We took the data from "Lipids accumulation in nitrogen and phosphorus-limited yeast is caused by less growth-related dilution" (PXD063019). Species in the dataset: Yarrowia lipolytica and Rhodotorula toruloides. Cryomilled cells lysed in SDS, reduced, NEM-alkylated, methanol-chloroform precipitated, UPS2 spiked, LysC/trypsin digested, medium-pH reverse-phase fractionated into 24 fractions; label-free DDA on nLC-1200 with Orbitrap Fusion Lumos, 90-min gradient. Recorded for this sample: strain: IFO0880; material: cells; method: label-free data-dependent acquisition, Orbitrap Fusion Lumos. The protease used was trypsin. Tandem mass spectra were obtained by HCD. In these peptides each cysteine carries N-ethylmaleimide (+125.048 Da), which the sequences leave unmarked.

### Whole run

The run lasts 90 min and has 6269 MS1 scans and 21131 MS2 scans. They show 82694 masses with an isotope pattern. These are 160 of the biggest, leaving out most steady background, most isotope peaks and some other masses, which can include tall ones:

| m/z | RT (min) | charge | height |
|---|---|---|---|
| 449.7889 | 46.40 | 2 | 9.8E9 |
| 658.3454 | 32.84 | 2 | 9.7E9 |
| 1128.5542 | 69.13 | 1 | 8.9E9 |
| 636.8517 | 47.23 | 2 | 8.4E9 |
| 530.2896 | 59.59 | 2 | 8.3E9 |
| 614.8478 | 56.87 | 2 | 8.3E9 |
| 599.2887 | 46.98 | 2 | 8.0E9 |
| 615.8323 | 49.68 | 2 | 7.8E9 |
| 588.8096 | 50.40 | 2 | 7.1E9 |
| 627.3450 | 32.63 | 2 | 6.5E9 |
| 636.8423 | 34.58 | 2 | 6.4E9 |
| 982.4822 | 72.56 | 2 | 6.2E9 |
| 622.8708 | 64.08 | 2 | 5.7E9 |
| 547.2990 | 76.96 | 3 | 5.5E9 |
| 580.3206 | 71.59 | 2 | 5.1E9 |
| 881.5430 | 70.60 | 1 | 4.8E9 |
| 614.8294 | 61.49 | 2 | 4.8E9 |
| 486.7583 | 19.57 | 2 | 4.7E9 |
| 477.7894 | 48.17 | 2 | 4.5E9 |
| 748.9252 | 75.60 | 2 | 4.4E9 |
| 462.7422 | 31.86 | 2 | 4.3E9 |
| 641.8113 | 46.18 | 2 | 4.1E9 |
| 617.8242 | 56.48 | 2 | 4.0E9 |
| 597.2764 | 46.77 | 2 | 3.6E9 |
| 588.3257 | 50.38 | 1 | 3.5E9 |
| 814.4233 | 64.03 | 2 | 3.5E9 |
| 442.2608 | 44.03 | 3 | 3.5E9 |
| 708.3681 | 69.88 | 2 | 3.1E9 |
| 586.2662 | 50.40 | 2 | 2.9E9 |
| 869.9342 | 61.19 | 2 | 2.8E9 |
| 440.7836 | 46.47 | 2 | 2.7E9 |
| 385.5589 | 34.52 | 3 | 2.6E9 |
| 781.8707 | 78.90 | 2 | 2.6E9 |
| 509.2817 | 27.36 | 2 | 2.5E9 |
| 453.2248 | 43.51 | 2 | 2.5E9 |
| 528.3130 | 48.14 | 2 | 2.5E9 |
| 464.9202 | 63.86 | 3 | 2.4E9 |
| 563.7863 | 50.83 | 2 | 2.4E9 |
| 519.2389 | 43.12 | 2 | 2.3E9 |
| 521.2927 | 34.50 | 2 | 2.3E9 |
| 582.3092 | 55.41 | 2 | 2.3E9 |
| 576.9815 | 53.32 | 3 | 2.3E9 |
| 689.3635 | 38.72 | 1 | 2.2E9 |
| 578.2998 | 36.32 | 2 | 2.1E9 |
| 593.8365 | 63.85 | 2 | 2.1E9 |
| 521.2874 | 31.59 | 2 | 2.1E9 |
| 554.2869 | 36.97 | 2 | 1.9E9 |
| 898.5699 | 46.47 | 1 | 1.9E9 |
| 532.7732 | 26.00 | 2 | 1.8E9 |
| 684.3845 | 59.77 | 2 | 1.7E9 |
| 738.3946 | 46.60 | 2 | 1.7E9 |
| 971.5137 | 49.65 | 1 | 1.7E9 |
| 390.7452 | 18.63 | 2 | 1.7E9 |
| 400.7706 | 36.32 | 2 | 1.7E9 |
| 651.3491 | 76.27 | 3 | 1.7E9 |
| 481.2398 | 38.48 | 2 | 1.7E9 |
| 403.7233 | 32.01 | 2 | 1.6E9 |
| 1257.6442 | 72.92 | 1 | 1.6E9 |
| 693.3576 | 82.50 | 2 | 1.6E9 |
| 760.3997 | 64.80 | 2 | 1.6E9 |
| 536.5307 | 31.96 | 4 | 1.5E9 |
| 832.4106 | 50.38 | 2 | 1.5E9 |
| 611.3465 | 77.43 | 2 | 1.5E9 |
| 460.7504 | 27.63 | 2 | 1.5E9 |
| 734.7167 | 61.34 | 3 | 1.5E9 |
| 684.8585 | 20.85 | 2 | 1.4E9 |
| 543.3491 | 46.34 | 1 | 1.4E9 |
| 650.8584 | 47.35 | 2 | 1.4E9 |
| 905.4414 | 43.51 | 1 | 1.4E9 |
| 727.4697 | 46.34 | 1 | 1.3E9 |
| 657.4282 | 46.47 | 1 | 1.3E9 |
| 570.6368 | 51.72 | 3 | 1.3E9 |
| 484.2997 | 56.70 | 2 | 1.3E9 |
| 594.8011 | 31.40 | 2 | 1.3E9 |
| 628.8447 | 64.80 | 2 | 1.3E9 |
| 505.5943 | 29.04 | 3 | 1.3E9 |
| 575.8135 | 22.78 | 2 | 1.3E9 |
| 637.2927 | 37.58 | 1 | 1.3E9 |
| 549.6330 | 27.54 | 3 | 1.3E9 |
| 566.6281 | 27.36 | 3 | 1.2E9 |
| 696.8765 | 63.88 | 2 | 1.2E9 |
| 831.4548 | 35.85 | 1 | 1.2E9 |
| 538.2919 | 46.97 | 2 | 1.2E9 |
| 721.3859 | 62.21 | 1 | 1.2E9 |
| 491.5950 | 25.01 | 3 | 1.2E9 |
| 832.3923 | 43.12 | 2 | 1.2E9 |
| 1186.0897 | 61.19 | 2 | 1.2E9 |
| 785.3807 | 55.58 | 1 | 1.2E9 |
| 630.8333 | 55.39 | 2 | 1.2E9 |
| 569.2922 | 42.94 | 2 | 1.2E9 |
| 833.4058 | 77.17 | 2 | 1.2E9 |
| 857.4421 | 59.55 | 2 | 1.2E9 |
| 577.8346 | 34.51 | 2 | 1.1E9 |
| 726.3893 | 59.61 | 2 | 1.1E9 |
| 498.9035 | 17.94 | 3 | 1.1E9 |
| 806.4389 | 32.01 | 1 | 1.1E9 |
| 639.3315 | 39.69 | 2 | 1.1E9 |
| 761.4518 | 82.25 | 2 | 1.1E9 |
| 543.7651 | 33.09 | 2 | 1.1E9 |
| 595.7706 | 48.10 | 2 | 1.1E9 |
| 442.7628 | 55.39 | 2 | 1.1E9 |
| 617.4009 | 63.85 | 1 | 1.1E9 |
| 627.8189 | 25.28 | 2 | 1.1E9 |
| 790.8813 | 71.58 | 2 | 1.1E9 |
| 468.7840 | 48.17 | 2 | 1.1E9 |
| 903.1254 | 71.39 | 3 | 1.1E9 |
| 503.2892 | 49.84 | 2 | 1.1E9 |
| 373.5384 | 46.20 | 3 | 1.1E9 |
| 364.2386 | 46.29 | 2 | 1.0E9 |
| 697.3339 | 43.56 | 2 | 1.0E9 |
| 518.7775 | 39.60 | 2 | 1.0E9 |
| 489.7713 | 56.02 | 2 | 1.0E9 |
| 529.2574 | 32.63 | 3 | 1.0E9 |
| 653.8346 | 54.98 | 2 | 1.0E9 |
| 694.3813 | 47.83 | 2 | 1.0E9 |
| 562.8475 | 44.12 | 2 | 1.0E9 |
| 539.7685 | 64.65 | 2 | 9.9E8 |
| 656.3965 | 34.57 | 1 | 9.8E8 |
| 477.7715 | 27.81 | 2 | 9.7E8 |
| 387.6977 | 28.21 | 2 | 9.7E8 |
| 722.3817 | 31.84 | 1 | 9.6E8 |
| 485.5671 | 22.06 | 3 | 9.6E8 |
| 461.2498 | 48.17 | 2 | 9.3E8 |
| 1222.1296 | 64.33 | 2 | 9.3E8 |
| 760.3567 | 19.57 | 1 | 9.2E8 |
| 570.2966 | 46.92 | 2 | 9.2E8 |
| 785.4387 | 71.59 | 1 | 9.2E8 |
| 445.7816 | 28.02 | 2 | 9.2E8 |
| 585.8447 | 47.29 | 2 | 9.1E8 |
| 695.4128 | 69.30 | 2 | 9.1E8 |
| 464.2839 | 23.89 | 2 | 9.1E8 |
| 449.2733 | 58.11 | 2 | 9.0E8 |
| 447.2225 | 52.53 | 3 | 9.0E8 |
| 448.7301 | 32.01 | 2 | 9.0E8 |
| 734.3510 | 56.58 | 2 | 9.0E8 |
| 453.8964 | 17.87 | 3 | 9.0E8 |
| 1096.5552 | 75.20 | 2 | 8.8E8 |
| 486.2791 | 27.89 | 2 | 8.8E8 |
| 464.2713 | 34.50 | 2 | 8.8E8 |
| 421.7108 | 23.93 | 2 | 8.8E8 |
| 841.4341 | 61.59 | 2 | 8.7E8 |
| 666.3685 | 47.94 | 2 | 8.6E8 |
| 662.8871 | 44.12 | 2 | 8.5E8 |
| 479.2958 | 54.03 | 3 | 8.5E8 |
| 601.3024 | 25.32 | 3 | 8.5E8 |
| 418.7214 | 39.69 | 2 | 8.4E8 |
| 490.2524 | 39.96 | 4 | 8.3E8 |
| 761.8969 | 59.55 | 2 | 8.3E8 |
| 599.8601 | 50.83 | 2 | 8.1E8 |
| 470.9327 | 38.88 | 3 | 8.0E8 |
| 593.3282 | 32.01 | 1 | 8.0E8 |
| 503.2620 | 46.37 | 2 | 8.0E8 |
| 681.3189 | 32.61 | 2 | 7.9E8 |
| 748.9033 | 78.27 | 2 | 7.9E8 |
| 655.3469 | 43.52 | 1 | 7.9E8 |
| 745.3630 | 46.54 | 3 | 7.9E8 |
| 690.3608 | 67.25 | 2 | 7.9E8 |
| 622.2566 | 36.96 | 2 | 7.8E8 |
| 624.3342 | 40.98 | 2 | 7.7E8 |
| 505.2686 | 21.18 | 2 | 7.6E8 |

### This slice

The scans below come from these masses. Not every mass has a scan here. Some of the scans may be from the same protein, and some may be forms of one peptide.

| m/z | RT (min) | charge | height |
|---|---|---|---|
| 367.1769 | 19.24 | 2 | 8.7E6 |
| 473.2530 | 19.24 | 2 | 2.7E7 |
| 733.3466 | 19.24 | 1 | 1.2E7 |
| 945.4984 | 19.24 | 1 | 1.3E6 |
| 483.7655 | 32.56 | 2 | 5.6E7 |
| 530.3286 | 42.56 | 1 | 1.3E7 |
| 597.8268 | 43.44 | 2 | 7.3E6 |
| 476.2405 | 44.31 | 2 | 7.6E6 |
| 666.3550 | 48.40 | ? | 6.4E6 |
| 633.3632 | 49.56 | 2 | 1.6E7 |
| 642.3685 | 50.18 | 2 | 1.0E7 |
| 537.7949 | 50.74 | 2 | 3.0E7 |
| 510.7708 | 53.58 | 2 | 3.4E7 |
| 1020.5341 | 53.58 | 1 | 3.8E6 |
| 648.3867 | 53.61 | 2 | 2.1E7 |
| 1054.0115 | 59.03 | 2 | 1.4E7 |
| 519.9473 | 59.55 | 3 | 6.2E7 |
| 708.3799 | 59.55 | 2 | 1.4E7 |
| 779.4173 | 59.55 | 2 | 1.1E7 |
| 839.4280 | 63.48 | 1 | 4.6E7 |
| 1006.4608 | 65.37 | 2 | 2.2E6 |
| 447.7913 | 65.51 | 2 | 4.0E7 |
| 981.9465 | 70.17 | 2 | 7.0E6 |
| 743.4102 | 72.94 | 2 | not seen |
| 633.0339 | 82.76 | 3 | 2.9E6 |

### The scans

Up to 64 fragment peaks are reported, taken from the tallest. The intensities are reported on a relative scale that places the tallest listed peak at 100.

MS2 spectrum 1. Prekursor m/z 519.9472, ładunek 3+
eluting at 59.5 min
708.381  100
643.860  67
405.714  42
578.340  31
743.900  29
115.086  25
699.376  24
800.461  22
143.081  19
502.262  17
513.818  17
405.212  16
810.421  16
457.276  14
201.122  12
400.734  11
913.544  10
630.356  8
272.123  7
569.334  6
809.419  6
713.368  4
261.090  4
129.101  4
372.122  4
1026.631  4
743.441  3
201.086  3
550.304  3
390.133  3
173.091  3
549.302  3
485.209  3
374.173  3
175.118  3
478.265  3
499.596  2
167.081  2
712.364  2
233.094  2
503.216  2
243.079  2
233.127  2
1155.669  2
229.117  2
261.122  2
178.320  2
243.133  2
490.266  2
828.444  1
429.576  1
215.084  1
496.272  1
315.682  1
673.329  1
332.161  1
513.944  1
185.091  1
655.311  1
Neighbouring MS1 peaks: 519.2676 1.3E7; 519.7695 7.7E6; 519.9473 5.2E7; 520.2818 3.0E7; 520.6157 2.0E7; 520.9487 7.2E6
Peaks accounted for:
mz,ion
175.12,y1+
405.21,y3+
502.26,y4+
630.36,y5+
315.68,y5++
743.44,y6+
800.46,y7+
400.73,y7++
913.54,y8+
457.28,y8++
1026.63,y9+
513.82,y9++
1155.67,y10+
578.34,y10++
643.86,y11++
429.58,y11+++
708.38,y12++
743.90,y13++
496.27,y13+++
143.08,b2+
272.12,b3+
569.33,y10-H2O++
699.38,y12-H2O++
115.09,a2+
513.94,p-H2O+++
173.09,internal-AE-CO
201.09,internal-AE
233.09,internal-EM-CO
243.08,internal-EM-H2O
243.13,internal-EL
261.09,internal-EM
372.12,internal-EME-H2O
374.17,internal-MEL
390.13,internal-EME
503.22,internal-EMEL
Peptide: AAEMELLGLKPTER (confidence 0.99)
Source protein: Uncharacterized protein (FGENESH: predicted gene_17.113, A0A0K3CP54)
Another precursor seems to contribute: DIPYAPFSK (2+), giving b2+ 229.12, y4+ 478.27, y5+ 549.30, y6+ 712.36, y7+ 809.42

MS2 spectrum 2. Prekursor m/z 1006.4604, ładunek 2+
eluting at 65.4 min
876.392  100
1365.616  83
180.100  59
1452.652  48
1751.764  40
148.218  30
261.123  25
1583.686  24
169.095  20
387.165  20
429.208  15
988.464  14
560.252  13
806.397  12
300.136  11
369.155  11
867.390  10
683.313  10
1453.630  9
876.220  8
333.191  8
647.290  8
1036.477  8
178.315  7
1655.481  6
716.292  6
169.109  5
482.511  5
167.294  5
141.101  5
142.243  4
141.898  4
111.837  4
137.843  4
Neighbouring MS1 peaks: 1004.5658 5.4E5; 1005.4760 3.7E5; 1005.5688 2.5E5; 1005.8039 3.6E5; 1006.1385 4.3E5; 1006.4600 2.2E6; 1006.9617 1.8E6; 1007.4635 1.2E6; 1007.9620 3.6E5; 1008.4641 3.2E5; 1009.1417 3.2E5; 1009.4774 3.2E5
Peaks accounted for:
mz,ion
333.19,y2+
806.40,y7+
1036.48,y9+
1365.62,y12+
683.31,y12++
1452.65,y13+
1583.69,y14+
1751.76,y16+
876.39,y16++
261.12,b2+
429.21,b4+
560.25,b5+
647.29,b6+
867.39,y16-H2O++
141.10,internal-PA-CO
169.10,internal-PA
300.14,internal-PAM
387.17,internal-PAMS
Peptide: LM(ox)PAMSPTMTEGSISEWK (confidence 0.90)
Source protein: Pyruvate dehydrogenase X component (Rt10032_c24g6707, A0A511KQN4)

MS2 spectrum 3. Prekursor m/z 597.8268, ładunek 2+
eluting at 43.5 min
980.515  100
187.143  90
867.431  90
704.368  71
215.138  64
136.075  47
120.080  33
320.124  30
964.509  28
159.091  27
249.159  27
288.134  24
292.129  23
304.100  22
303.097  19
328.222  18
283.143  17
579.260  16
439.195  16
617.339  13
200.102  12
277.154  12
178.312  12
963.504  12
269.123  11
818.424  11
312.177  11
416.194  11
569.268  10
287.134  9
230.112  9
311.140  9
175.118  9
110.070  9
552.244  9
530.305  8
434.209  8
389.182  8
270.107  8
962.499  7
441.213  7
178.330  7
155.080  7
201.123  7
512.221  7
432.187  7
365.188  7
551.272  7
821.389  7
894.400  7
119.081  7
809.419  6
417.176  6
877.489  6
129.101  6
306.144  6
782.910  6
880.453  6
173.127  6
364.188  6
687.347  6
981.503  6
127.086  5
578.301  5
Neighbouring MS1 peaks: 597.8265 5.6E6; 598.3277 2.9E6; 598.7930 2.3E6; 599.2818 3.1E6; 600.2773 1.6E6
Peaks accounted for:
mz,ion
175.12,y1+
530.31,y5+
617.34,y6+
704.37,y7+
867.43,y8+
980.52,y9+
215.14,b2+
328.22,b3+
687.35,y7-NH3+
962.50,y9-H2O+
187.14,a2+
249.16,internal-LY-CO
277.15,internal-LY
364.19,internal-LYS
136.08,immonium Y
Peptide: TILYSSGNLAR (confidence 0.95)
Source protein: BY PROTMAP: gi|342320765|gb|EGU12704.1| putative Uvb-resistance protein uvr8 [Rhodotorula glutinis ATCC 204091] (FGENESH: predicted gene_1.452, A0A0K3CBS2)

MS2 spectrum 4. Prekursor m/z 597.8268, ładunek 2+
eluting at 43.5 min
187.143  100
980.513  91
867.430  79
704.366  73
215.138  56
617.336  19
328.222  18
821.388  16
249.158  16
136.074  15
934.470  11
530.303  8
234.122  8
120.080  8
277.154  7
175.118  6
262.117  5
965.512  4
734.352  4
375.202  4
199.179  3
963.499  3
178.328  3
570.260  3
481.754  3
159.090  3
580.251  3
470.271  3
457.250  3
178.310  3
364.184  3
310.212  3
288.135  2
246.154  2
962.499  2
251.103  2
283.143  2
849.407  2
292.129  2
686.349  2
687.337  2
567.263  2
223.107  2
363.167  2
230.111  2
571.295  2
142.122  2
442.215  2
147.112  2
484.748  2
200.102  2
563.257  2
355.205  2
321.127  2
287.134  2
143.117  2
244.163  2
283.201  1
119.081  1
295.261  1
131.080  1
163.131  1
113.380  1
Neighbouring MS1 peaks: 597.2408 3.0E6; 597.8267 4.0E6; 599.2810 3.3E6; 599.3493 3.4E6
Same precursor as scan 3 and at about the same time. Recurring here: scan 3's b2+, b3+, y1+, y5+, y6+, y7+, y8+ and y9+.
Peaks accounted for:
mz,ion
175.12,y1+
246.15,y2+
530.30,y5+
617.34,y6+
704.37,y7+
867.43,y8+
980.51,y9+
215.14,b2+
328.22,b3+
686.35,y7-H2O+
687.34,y7-NH3+
962.50,y9-H2O+
481.75,y9-H2O++
310.21,b3-H2O+
187.14,a2+
223.11,internal-YS-CO
249.16,internal-LY-CO
251.10,internal-YS
277.15,internal-LY
364.18,internal-LYS
136.07,immonium Y
963.50,y9-H2O+ 13C
Peptide: TILYSSGNLAR (confidence 0.98)
Source protein: BY PROTMAP: gi|342320765|gb|EGU12704.1| putative Uvb-resistance protein uvr8 [Rhodotorula glutinis ATCC 204091] (FGENESH: predicted gene_1.452, A0A0K3CBS2)

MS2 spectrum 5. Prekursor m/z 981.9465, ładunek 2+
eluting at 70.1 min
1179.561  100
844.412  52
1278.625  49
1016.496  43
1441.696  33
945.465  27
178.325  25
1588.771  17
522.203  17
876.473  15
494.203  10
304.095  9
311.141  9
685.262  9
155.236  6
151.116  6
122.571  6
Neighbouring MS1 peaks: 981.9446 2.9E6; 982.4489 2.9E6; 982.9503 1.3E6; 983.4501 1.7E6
Peaks accounted for:
mz,ion
844.41,y8+
945.47,y9+
1016.50,y10+
1179.56,y11+
1278.63,y12+
1441.70,y13+
1588.77,y14+
304.10,b3+
522.20,b5+
685.26,b6+
494.20,a5+
311.14,internal-FY
Peptide: MGDAFYVYATPGELGSER (confidence 0.90)
Source protein: ATP-dependent DNA helicase II subunit 2 (KU80, A0A059XCF6)

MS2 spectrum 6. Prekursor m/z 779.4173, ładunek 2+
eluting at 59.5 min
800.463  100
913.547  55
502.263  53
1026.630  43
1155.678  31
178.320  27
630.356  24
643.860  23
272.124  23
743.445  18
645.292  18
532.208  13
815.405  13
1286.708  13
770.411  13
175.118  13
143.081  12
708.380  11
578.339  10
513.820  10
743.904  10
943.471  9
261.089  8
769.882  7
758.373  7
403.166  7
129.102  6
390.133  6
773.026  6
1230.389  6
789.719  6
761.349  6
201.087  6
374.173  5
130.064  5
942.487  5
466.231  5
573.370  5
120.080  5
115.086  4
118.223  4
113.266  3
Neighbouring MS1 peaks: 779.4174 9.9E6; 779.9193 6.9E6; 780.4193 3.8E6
Same neutral mass as scan 1, in a different charge state and at about the same time. Recurring here: that scan's y8+, y9+, y9++, y10+, y10++, y11++, y12++ and y13++.
Peaks accounted for:
mz,ion
175.12,y1+
502.26,y4+
630.36,y5+
743.45,y6+
800.46,y7+
913.55,y8+
1026.63,y9+
513.82,y9++
1155.68,y10+
578.34,y10++
1286.71,y11+
643.86,y11++
708.38,y12++
743.90,y13++
143.08,b2+
272.12,b3+
403.17,b4+
532.21,b5+
645.29,b6+
758.37,b7+
815.41,b8+
115.09,a2+
770.41,p-H2O++
201.09,internal-AE
261.09,internal-EM
374.17,internal-MEL
390.13,internal-EME
Peptide: AAEMELLGLKPTER (confidence 0.99)
Source protein: Uncharacterized protein (FGENESH: predicted gene_17.113, A0A0K3CP54)

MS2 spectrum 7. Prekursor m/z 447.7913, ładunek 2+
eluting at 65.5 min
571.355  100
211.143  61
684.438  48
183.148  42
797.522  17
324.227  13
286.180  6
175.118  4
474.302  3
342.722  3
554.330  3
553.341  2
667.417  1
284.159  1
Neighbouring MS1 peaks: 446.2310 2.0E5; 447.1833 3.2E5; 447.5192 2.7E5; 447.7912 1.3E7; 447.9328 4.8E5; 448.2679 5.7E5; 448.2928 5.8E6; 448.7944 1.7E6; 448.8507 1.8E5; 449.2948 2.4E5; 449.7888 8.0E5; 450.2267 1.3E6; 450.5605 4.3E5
Peaks accounted for:
mz,ion
175.12,y1+
474.30,y4+
571.36,y5+
286.18,y5++
684.44,y6+
342.72,y6++
797.52,y7+
211.14,b2+
324.23,b3+
553.34,y5-H2O+
554.33,y5-NH3+
667.42,y6-NH3+
183.15,a2+
284.16,internal-PSV
Peptide: PLLPSVLR (confidence 0.99)
Source protein: Pyruvate dehydrogenase X component (Rt10032_c24g6707, A0A511KQN4)

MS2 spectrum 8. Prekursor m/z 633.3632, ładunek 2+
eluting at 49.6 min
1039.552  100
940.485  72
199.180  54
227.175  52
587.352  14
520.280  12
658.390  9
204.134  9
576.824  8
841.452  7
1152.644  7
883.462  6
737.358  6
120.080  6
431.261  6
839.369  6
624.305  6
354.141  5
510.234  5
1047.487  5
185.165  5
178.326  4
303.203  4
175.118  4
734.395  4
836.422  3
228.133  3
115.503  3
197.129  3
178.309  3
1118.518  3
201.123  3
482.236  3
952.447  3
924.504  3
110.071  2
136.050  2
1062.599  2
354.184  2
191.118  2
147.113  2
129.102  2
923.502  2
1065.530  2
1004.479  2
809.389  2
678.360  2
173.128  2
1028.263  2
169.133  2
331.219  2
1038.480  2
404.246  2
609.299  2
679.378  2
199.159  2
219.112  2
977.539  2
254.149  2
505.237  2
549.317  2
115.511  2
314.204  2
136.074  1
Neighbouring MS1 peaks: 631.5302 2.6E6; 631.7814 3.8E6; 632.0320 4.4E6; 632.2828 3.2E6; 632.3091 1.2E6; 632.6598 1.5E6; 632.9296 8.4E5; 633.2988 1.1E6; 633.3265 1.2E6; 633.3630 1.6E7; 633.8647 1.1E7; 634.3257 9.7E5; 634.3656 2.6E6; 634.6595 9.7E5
Peaks accounted for:
mz,ion
147.11,y1+
204.13,y2+
303.20,y3+
431.26,y4+
587.35,y6+
658.39,y7+
883.46,y10+
940.49,y11+
1039.55,y12+
520.28,y12++
1152.64,y13+
576.82,y13++
227.18,b2+
679.38,b8+
1062.60,b12+
129.10,y1-H2O+
199.18,a2+
228.13,internal-VQ
Peptide: ILVGD(-h2o)GAAGVQVGK (confidence 0.85)
Source protein: Pyruvate dehydrogenase X component (Rt10032_c24g6707, A0A511KQN4)

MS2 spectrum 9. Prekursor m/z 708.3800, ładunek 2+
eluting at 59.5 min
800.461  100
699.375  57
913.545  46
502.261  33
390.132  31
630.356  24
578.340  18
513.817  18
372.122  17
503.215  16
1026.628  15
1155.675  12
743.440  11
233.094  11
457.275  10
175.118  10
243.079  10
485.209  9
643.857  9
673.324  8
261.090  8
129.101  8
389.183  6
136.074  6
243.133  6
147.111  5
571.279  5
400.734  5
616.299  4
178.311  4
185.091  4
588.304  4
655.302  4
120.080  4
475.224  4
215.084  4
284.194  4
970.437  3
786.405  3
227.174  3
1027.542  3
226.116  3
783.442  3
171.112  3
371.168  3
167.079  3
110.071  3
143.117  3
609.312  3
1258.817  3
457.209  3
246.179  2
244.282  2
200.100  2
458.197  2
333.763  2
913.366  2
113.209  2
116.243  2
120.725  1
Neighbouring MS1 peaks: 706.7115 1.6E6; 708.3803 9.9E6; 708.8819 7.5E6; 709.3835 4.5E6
Compared with scan 1, the neutral mass is about 142.07 Da lighter. The two peak together, so the shorter may have broken off the longer in the ion source. The peaks in common include that scan's y7++, y8+, y8++, y9+, y9++, y10+, y10++ and y11++.
Peaks accounted for:
mz,ion
175.12,y1+
502.26,y4+
630.36,y5+
743.44,y6+
800.46,y7+
400.73,y7++
913.55,y8+
457.28,y8++
1026.63,y9+
513.82,y9++
1155.68,y10+
578.34,y10++
643.86,y11++
261.09,b2+
390.13,b3+
503.22,b4+
616.30,b5+
673.32,b6+
786.41,b7+
783.44,y7-NH3+
243.08,b2-H2O+
372.12,b3-H2O+
485.21,b4-H2O+
233.09,a2+
475.22,a4+
588.30,a5+
699.38,p-H2O++
143.12,internal-LG-CO
171.11,internal-LG
227.17,internal-LL
243.13,internal-EL
284.19,internal-LLG
Peptide: EMELLGLKPTER (confidence 0.99)
Source protein: Uncharacterized protein (FGENESH: predicted gene_17.113, A0A0K3CP54)

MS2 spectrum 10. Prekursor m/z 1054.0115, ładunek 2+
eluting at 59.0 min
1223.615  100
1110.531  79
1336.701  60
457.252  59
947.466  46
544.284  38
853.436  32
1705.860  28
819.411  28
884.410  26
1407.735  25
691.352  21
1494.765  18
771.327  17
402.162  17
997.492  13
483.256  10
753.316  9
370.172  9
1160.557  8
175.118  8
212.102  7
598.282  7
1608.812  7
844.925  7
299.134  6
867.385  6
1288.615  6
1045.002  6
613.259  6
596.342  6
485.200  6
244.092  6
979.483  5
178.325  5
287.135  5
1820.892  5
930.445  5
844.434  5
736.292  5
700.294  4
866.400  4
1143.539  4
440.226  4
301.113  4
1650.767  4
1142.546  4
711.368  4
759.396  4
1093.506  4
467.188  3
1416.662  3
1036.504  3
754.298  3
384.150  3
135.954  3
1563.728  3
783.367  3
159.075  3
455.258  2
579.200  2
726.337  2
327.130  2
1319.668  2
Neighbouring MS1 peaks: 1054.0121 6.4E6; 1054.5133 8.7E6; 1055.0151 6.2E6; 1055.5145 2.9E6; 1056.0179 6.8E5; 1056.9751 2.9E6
Peaks accounted for:
mz,ion
175.12,y1+
457.25,y4+
544.28,y5+
691.35,y6+
819.41,y7+
947.47,y8+
1110.53,y9+
1223.62,y10+
1336.70,y11+
1407.74,y12+
1494.77,y13+
1608.81,y14+
1705.86,y15+
853.44,y15++
1820.89,y16+
159.08,b2+
287.14,b3+
402.16,b4+
613.26,b6+
700.29,b7+
771.33,b8+
884.41,b9+
997.49,b10+
1160.56,b11+
1288.62,b12+
1416.66,b13+
1650.77,b15+
440.23,y4-NH3+
930.45,y8-NH3+
1093.51,y9-NH3+
1319.67,y11-NH3+
844.43,y15-H2O++
844.93,y15-NH3++
384.15,b4-H2O+
753.32,b8-H2O+
754.30,b8-NH3+
866.40,b9-H2O+
867.39,b9-NH3+
979.48,b10-H2O+
1142.55,b11-H2O+
1143.54,b11-NH3+
1045.00,p-H2O++
212.10,internal-PN
244.09,internal-QD
299.13,internal-PNS
301.11,internal-GQD
327.13,internal-DPN
370.17,internal-PNSA
483.26,internal-PNSAI
596.34,internal-PNSAIL
Peptide: TGQDPNSAILYQQFSPGQR (confidence 0.99)
Source protein: Proteophosphoglycan ppg4 (FGENESH: predicted gene_7.318, A0A0K3CHH3)

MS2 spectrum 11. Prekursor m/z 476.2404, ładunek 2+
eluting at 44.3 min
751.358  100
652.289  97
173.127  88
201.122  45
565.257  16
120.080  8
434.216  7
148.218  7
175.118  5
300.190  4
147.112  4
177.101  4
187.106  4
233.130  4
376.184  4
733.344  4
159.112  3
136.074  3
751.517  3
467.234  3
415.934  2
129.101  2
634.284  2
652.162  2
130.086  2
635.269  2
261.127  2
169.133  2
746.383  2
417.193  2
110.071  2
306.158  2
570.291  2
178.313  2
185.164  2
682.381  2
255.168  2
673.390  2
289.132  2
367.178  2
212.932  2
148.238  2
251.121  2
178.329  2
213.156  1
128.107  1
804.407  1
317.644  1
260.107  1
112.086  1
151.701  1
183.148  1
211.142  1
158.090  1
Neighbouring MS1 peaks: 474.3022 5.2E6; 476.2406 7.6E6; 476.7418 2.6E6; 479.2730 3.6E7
Peaks accounted for:
mz,ion
175.12,y1+
306.16,y2+
434.22,y3+
565.26,y4+
652.29,y5+
751.36,y6+
376.18,y6++
201.12,b2+
300.19,b3+
158.09,y1-NH3+
289.13,y2-NH3+
417.19,y3-NH3+
634.28,y5-H2O+
635.27,y5-NH3+
317.64,y5-H2O++
733.34,y6-H2O+
367.18,y6-H2O++
173.13,a2+
467.23,p-H2O++
159.11,internal-VS-CO
187.11,internal-VS
260.11,internal-MQ
112.09,immonium R-NH3
Peptide: SLVSMQMR (confidence 0.99)
Source protein: Proteophosphoglycan ppg4 (FGENESH: predicted gene_7.318, A0A0K3CHH3)

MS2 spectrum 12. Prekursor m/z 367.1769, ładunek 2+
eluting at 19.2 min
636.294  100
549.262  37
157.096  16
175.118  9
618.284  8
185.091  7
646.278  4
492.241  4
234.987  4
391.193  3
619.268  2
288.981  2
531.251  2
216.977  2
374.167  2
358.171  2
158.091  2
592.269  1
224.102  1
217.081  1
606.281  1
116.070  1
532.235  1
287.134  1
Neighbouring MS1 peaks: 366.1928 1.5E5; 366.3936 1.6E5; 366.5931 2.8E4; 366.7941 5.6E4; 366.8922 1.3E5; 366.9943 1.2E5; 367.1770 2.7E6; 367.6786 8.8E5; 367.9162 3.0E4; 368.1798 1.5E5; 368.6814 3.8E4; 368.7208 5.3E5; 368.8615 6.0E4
Peaks accounted for:
mz,ion
175.12,y1+
391.19,y3+
492.24,y4+
549.26,y5+
636.29,y6+
185.09,b2+
158.09,y1-NH3+
287.13,y2-NH3+
374.17,y3-NH3+
531.25,y5-H2O+
532.24,y5-NH3+
618.28,y6-H2O+
619.27,y6-NH3+
224.10,b3-H2O+
157.10,a2+
358.17,p-H2O++
217.08,internal-SE
Peptide: PSGTSER (confidence 0.99)
Source protein: Uncharacterized protein (FGENESH: predicted gene_17.113, A0A0K3CP54)

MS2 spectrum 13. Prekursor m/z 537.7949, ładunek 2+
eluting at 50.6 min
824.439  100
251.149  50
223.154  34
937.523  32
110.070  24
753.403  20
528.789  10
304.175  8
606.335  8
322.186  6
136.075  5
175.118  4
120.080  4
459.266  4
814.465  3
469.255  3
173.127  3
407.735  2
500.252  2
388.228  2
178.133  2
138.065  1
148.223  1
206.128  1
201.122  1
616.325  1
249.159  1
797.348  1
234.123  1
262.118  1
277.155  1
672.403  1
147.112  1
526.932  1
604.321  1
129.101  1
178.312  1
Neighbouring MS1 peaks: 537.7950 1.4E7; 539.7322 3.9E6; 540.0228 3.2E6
Peaks accounted for:
mz,ion
175.12,y1+
388.23,y4+
459.27,y5+
606.34,y6+
753.40,y7+
824.44,y8+
937.52,y9+
251.15,b2+
322.19,b3+
469.26,b4+
616.33,b5+
304.18,b3-H2O+
223.15,a2+
528.79,p-H2O++
110.07,immonium H
120.08,immonium F
Peptide: HLAFFAGGVR (confidence 0.99)
Source protein: Proteophosphoglycan ppg4 (FGENESH: predicted gene_7.318, A0A0K3CHH3)

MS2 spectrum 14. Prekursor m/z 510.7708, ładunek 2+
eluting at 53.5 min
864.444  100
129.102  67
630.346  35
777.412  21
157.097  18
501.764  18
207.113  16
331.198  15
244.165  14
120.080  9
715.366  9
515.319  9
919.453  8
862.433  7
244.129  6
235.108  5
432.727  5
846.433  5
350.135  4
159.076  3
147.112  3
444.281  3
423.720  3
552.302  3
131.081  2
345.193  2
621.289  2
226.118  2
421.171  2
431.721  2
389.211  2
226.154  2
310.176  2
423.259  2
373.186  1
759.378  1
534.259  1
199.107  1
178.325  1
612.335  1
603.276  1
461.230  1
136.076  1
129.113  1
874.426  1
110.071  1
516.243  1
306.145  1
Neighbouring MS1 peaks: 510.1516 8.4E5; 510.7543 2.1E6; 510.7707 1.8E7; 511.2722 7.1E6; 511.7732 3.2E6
Peaks accounted for:
mz,ion
147.11,y1+
244.17,y2+
331.20,y3+
444.28,y4+
515.32,y5+
630.35,y6+
777.41,y7+
389.21,y7++
864.44,y8+
432.73,y8++
157.10,b2+
244.13,b3+
874.43,b9+
226.15,y2-H2O+
612.34,y6-H2O+
846.43,y8-H2O+
423.72,y8-H2O++
226.12,b3-H2O+
373.19,b4-H2O+
129.10,a2+
501.76,p-H2O++
207.11,internal-SF-CO
235.11,internal-SF
350.14,internal-SFD
421.17,internal-SFDA
120.08,immonium F
Peptide: GVSFDALSPK (confidence 0.99)
Source protein: Uncharacterized protein (FGENESH: predicted gene_17.113, A0A0K3CP54)
Another precursor seems to contribute: TGFYELYK (2+), giving b2+ 159.08, b3+ 306.15, y2+ 310.18, y3+ 423.26, y4+ 552.30, y5+ 715.37, y6+ 862.43, y7+ 919.45

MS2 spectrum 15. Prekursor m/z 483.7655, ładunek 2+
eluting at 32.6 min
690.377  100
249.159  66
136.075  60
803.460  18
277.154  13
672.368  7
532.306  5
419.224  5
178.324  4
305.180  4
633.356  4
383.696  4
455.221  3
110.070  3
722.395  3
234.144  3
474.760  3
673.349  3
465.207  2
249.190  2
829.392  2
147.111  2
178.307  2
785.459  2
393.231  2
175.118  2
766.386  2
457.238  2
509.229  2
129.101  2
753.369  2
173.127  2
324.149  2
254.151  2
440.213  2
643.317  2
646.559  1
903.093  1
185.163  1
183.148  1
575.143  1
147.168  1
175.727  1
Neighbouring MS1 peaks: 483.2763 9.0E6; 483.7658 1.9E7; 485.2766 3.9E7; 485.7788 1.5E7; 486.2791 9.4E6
Peaks accounted for:
mz,ion
147.11,y1+
234.14,y2+
305.18,y3+
419.22,y4+
532.31,y5+
633.36,y6+
690.38,y7+
803.46,y8+
277.15,b2+
129.10,y1-H2O+
672.37,y7-H2O+
673.35,y7-NH3+
393.23,y8-H2O++
249.16,a2+
474.76,p-H2O++
136.08,immonium Y
Peptide: YLGTLNASK (confidence 0.99)
Source protein: Proteophosphoglycan ppg4 (FGENESH: predicted gene_7.318, A0A0K3CHH3)

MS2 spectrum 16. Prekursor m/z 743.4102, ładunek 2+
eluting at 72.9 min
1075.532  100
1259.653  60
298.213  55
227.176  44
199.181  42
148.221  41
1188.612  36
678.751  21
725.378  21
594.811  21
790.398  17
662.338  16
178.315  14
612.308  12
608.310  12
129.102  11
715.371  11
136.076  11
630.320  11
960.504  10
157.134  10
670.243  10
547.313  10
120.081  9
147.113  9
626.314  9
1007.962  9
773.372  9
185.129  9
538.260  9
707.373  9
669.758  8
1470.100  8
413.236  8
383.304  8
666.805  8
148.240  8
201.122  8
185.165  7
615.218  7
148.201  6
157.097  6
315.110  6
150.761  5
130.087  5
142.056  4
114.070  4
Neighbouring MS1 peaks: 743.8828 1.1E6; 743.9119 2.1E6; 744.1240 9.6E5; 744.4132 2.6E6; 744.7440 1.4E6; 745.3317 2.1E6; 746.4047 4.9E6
Peaks accounted for:
mz,ion
147.11,y1+
547.31,y5+
662.34,y6+
790.40,y7+
960.50,y9+
1075.53,y10+
1188.61,y11+
594.81,y11++
1259.65,y12+
227.18,b2+
298.21,b3+
129.10,y1-H2O+
130.09,y1-NH3+
773.37,y7-NH3+
199.18,a2+
157.13,internal-LA-CO
185.13,internal-LA
Peptide: LLALN(deam)GIQDASEIK (confidence 0.99)
Source protein: Pyruvate dehydrogenase X component (Rt10032_c24g6707, A0A511KQN4)

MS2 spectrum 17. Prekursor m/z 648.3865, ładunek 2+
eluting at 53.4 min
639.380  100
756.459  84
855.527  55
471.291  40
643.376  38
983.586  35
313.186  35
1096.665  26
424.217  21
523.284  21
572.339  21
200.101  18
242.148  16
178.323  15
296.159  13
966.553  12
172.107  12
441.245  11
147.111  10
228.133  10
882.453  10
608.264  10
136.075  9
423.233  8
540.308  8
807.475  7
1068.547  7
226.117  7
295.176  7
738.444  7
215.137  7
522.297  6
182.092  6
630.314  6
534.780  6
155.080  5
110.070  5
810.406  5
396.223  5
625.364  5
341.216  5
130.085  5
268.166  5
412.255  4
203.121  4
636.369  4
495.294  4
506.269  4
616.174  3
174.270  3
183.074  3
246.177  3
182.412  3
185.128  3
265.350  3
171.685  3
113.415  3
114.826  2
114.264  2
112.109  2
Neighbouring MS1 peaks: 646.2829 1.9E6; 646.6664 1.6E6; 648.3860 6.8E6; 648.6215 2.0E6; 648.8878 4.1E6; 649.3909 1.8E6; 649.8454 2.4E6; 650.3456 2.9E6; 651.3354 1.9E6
Peaks accounted for:
mz,ion
147.11,y1+
246.18,y2+
471.29,y4+
572.34,y5+
643.38,y6+
756.46,y7+
855.53,y8+
983.59,y9+
1096.67,y10+
200.10,b2+
313.19,b3+
441.25,b4+
540.31,b5+
130.09,y1-NH3+
625.36,y6-H2O+
738.44,y7-H2O+
966.55,y9-NH3+
182.09,b2-H2O+
183.07,b2-NH3+
295.18,b3-H2O+
296.16,b3-NH3+
423.23,b4-H2O+
424.22,b4-NH3+
522.30,b5-H2O+
523.28,b5-NH3+
636.37,b6-NH3+
807.48,b8-H2O+
172.11,a2+
639.38,p-H2O++
185.13,internal-AL
226.12,internal-PQ
228.13,internal-QV
242.15,internal-LQ
341.22,internal-LQV
412.26,internal-ALQV
Peptide: QALQVIATPQVK (confidence 0.99)
Source protein: ATP-dependent DNA helicase II subunit 2 (KU80, A0A059XCF6)

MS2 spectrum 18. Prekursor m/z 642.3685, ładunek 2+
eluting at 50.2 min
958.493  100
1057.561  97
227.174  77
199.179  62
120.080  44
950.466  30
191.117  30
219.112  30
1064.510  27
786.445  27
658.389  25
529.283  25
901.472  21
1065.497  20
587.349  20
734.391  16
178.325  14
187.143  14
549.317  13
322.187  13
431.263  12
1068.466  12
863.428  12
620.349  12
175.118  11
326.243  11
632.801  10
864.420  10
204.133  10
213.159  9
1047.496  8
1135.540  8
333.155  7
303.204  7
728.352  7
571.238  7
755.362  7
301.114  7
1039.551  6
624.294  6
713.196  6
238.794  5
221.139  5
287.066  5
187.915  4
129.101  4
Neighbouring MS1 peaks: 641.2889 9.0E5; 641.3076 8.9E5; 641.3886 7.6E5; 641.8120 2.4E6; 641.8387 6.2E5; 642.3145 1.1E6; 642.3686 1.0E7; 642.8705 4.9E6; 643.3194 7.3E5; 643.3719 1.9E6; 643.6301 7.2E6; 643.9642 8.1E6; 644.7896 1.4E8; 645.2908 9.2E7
Against scan 8, this peptide measures about 18.01 Da heavier. Recurring here: scan 8's b2+, y2+, y3+, y4+, y6+ and y7+. Shifted by that mass, divided by the ion's charge: that scan's y10+ to 901.47, y11+ to 958.49, y12+ to 1057.56, y12++ to 529.28.
Peaks accounted for:
mz,ion
204.13,y2+
303.20,y3+
431.26,y4+
587.35,y6+
658.39,y7+
786.45,y9+
901.47,y10+
958.49,y11+
1057.56,y12+
529.28,y12++
227.17,b2+
326.24,b3+
129.10,y1-H2O+
1039.55,y12-H2O+
199.18,a2+
213.16,internal-LV
301.11,internal-GDGA
Peptide: ILVGDGAAGVQVGK (confidence 0.99)
Source protein: Pyruvate dehydrogenase X component (Rt10032_c24g6707, A0A511KQN4)

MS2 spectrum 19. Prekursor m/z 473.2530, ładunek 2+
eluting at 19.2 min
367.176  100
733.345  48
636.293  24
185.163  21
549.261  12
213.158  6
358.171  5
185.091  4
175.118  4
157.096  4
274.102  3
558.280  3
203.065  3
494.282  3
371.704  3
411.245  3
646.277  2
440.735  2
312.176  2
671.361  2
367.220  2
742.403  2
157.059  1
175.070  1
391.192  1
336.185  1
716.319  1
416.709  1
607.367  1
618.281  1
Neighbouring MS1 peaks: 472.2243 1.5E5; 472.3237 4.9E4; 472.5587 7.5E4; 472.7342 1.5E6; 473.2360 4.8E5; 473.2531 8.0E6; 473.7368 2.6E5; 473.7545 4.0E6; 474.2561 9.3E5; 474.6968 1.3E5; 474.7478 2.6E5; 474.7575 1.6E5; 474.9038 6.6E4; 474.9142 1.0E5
Relative to scan 12, the neutral mass is about 212.15 Da heavier. The two peak together, so the shorter may have broken off the longer in the ion source. Shared peaks include scan 12's y1+, y3+, y5+ and y6+.
Peaks accounted for:
mz,ion
175.12,y1+
391.19,y3+
549.26,y5+
636.29,y6+
733.35,y7+
367.18,y7++
416.71,y8++
213.16,b2+
618.28,y6-H2O+
716.32,y7-NH3+
358.17,y7-H2O++
185.16,a2+
157.10,internal-PS-CO
185.09,internal-PS
Peptide: LVPSGTSER (confidence 0.98)
Source protein: Uncharacterized protein (FGENESH: predicted gene_17.113, A0A0K3CP54)

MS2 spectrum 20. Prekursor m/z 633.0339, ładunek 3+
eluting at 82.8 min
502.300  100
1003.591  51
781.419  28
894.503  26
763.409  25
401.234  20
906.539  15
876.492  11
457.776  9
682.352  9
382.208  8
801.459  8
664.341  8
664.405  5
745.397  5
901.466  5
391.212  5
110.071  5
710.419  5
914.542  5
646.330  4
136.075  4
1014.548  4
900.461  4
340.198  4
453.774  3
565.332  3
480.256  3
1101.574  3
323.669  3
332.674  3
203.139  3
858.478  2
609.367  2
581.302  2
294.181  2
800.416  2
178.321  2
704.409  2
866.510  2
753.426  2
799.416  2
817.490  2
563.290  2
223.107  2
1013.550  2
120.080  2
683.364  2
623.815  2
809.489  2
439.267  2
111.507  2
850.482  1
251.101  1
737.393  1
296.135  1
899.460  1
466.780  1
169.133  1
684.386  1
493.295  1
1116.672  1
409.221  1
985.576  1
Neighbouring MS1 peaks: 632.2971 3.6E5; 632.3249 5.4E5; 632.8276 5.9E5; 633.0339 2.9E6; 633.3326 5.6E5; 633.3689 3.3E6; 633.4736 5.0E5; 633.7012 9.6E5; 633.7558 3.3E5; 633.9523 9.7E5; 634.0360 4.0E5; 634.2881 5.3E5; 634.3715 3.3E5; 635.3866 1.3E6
Peaks accounted for:
mz,ion
203.14,y2+
340.20,y3+
439.27,y4+
609.37,y6+
710.42,y7+
809.49,y8+
906.54,y9+
453.77,y9++
1003.59,y10+
502.30,y10++
1116.67,y11+
296.14,b3+
409.22,b4+
480.26,b5+
581.30,b6+
682.35,b7+
781.42,b8+
391.21,b8++
894.50,b9+
985.58,y10-H2O+
493.30,y10-H2O++
563.29,b6-H2O+
664.34,b7-H2O+
332.67,b7-H2O++
763.41,b8-H2O+
382.21,b8-H2O++
876.49,b9-H2O+
753.43,a8+
866.51,a9+
294.18,internal-PPV
565.33,internal-PPVTGI
110.07,immonium H
Peptide: GHTLATTVIPPVTGIVHLA (confidence 0.99)
Source protein: Proteophosphoglycan ppg4 (FGENESH: predicted gene_7.318, A0A0K3CHH3)

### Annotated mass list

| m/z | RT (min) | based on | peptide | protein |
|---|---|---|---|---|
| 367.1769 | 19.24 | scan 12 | PSGTSER | Uncharacterized protein (A0A0K3CP54) |
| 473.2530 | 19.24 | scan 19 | LVPSGTSER | Uncharacterized protein (A0A0K3CP54) |
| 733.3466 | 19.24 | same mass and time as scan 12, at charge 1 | PSGTSER | Uncharacterized protein (A0A0K3CP54) |
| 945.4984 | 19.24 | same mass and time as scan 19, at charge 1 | LVPSGTSER | Uncharacterized protein (A0A0K3CP54) |
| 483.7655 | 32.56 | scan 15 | YLGTLNASK | Proteophosphoglycan ppg4 (A0A0K3CHH3) |
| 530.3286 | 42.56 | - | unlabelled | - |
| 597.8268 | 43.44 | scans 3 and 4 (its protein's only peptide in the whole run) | TILYSSGNLAR | BY PROTMAP: gi|342320765|gb|EGU12704.1| putative Uvb-resistance protein uvr8 [Rhodotorula glutinis ATCC 204091] (A0A0K3CBS2) (rests on one peptide) |
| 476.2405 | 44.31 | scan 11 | SLVSMQMR | Proteophosphoglycan ppg4 (A0A0K3CHH3) |
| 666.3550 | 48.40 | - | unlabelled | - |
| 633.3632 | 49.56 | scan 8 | ILVGD(-h2o)GAAGVQVGK | Pyruvate dehydrogenase X component (A0A511KQN4) |
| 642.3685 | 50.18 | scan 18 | ILVGDGAAGVQVGK | Pyruvate dehydrogenase X component (A0A511KQN4) |
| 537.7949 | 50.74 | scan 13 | HLAFFAGGVR | Proteophosphoglycan ppg4 (A0A0K3CHH3) |
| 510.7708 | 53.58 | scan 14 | GVSFDALSPK | Uncharacterized protein (A0A0K3CP54) |
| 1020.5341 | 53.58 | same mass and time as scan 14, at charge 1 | GVSFDALSPK | Uncharacterized protein (A0A0K3CP54) |
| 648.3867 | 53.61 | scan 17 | QALQVIATPQVK | KU80 |
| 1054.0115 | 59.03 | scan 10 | TGQDPNSAILYQQFSPGQR | Proteophosphoglycan ppg4 (A0A0K3CHH3) |
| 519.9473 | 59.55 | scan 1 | AAEMELLGLKPTER | Uncharacterized protein (A0A0K3CP54) |
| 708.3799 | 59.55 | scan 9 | EMELLGLKPTER | Uncharacterized protein (A0A0K3CP54) |
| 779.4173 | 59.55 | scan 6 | AAEMELLGLKPTER | Uncharacterized protein (A0A0K3CP54) |
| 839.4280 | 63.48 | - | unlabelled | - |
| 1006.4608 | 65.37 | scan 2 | LM(ox)PAMSPTMTEGSISEWK | Pyruvate dehydrogenase X component (A0A511KQN4) |
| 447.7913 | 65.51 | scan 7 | PLLPSVLR | Pyruvate dehydrogenase X component (A0A511KQN4) |
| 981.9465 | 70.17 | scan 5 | MGDAFYVYATPGELGSER | KU80 |
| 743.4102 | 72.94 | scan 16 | LLALN(deam)GIQDASEIK | Pyruvate dehydrogenase X component (A0A511KQN4) |
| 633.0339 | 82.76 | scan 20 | GHTLATTVIPPVTGIVHLA | Proteophosphoglycan ppg4 (A0A0K3CHH3) |

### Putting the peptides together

- Scans 1, 6, 9, 12, 14 and 19: 5 peptides of Uncharacterized protein (FGENESH: predicted gene_17.113, A0A0K3CP54). These scans cover residues 777-786, 820-828 and 932-945 of its 991 residues.
- Scans 2, 7, 8, 16 and 18: 4 peptides of Pyruvate dehydrogenase X component (Rt10032_c24g6707, A0A511KQN4). These scans cover residues 39-56, 92-105 and 174-195 of its 325 residues.
- Scans 5 and 17: 2 peptides of ATP-dependent DNA helicase II subunit 2 (KU80, A0A059XCF6). These scans cover residues 237-248 and 494-511 of its 922 residues.
- Scans 10, 11, 13, 15 and 20: 5 peptides of Proteophosphoglycan ppg4 (FGENESH: predicted gene_7.318, A0A0K3CHH3). These scans cover residues 316-334, 1151-1160, 1175-1202 and 1302-1309 of its 1322 residues.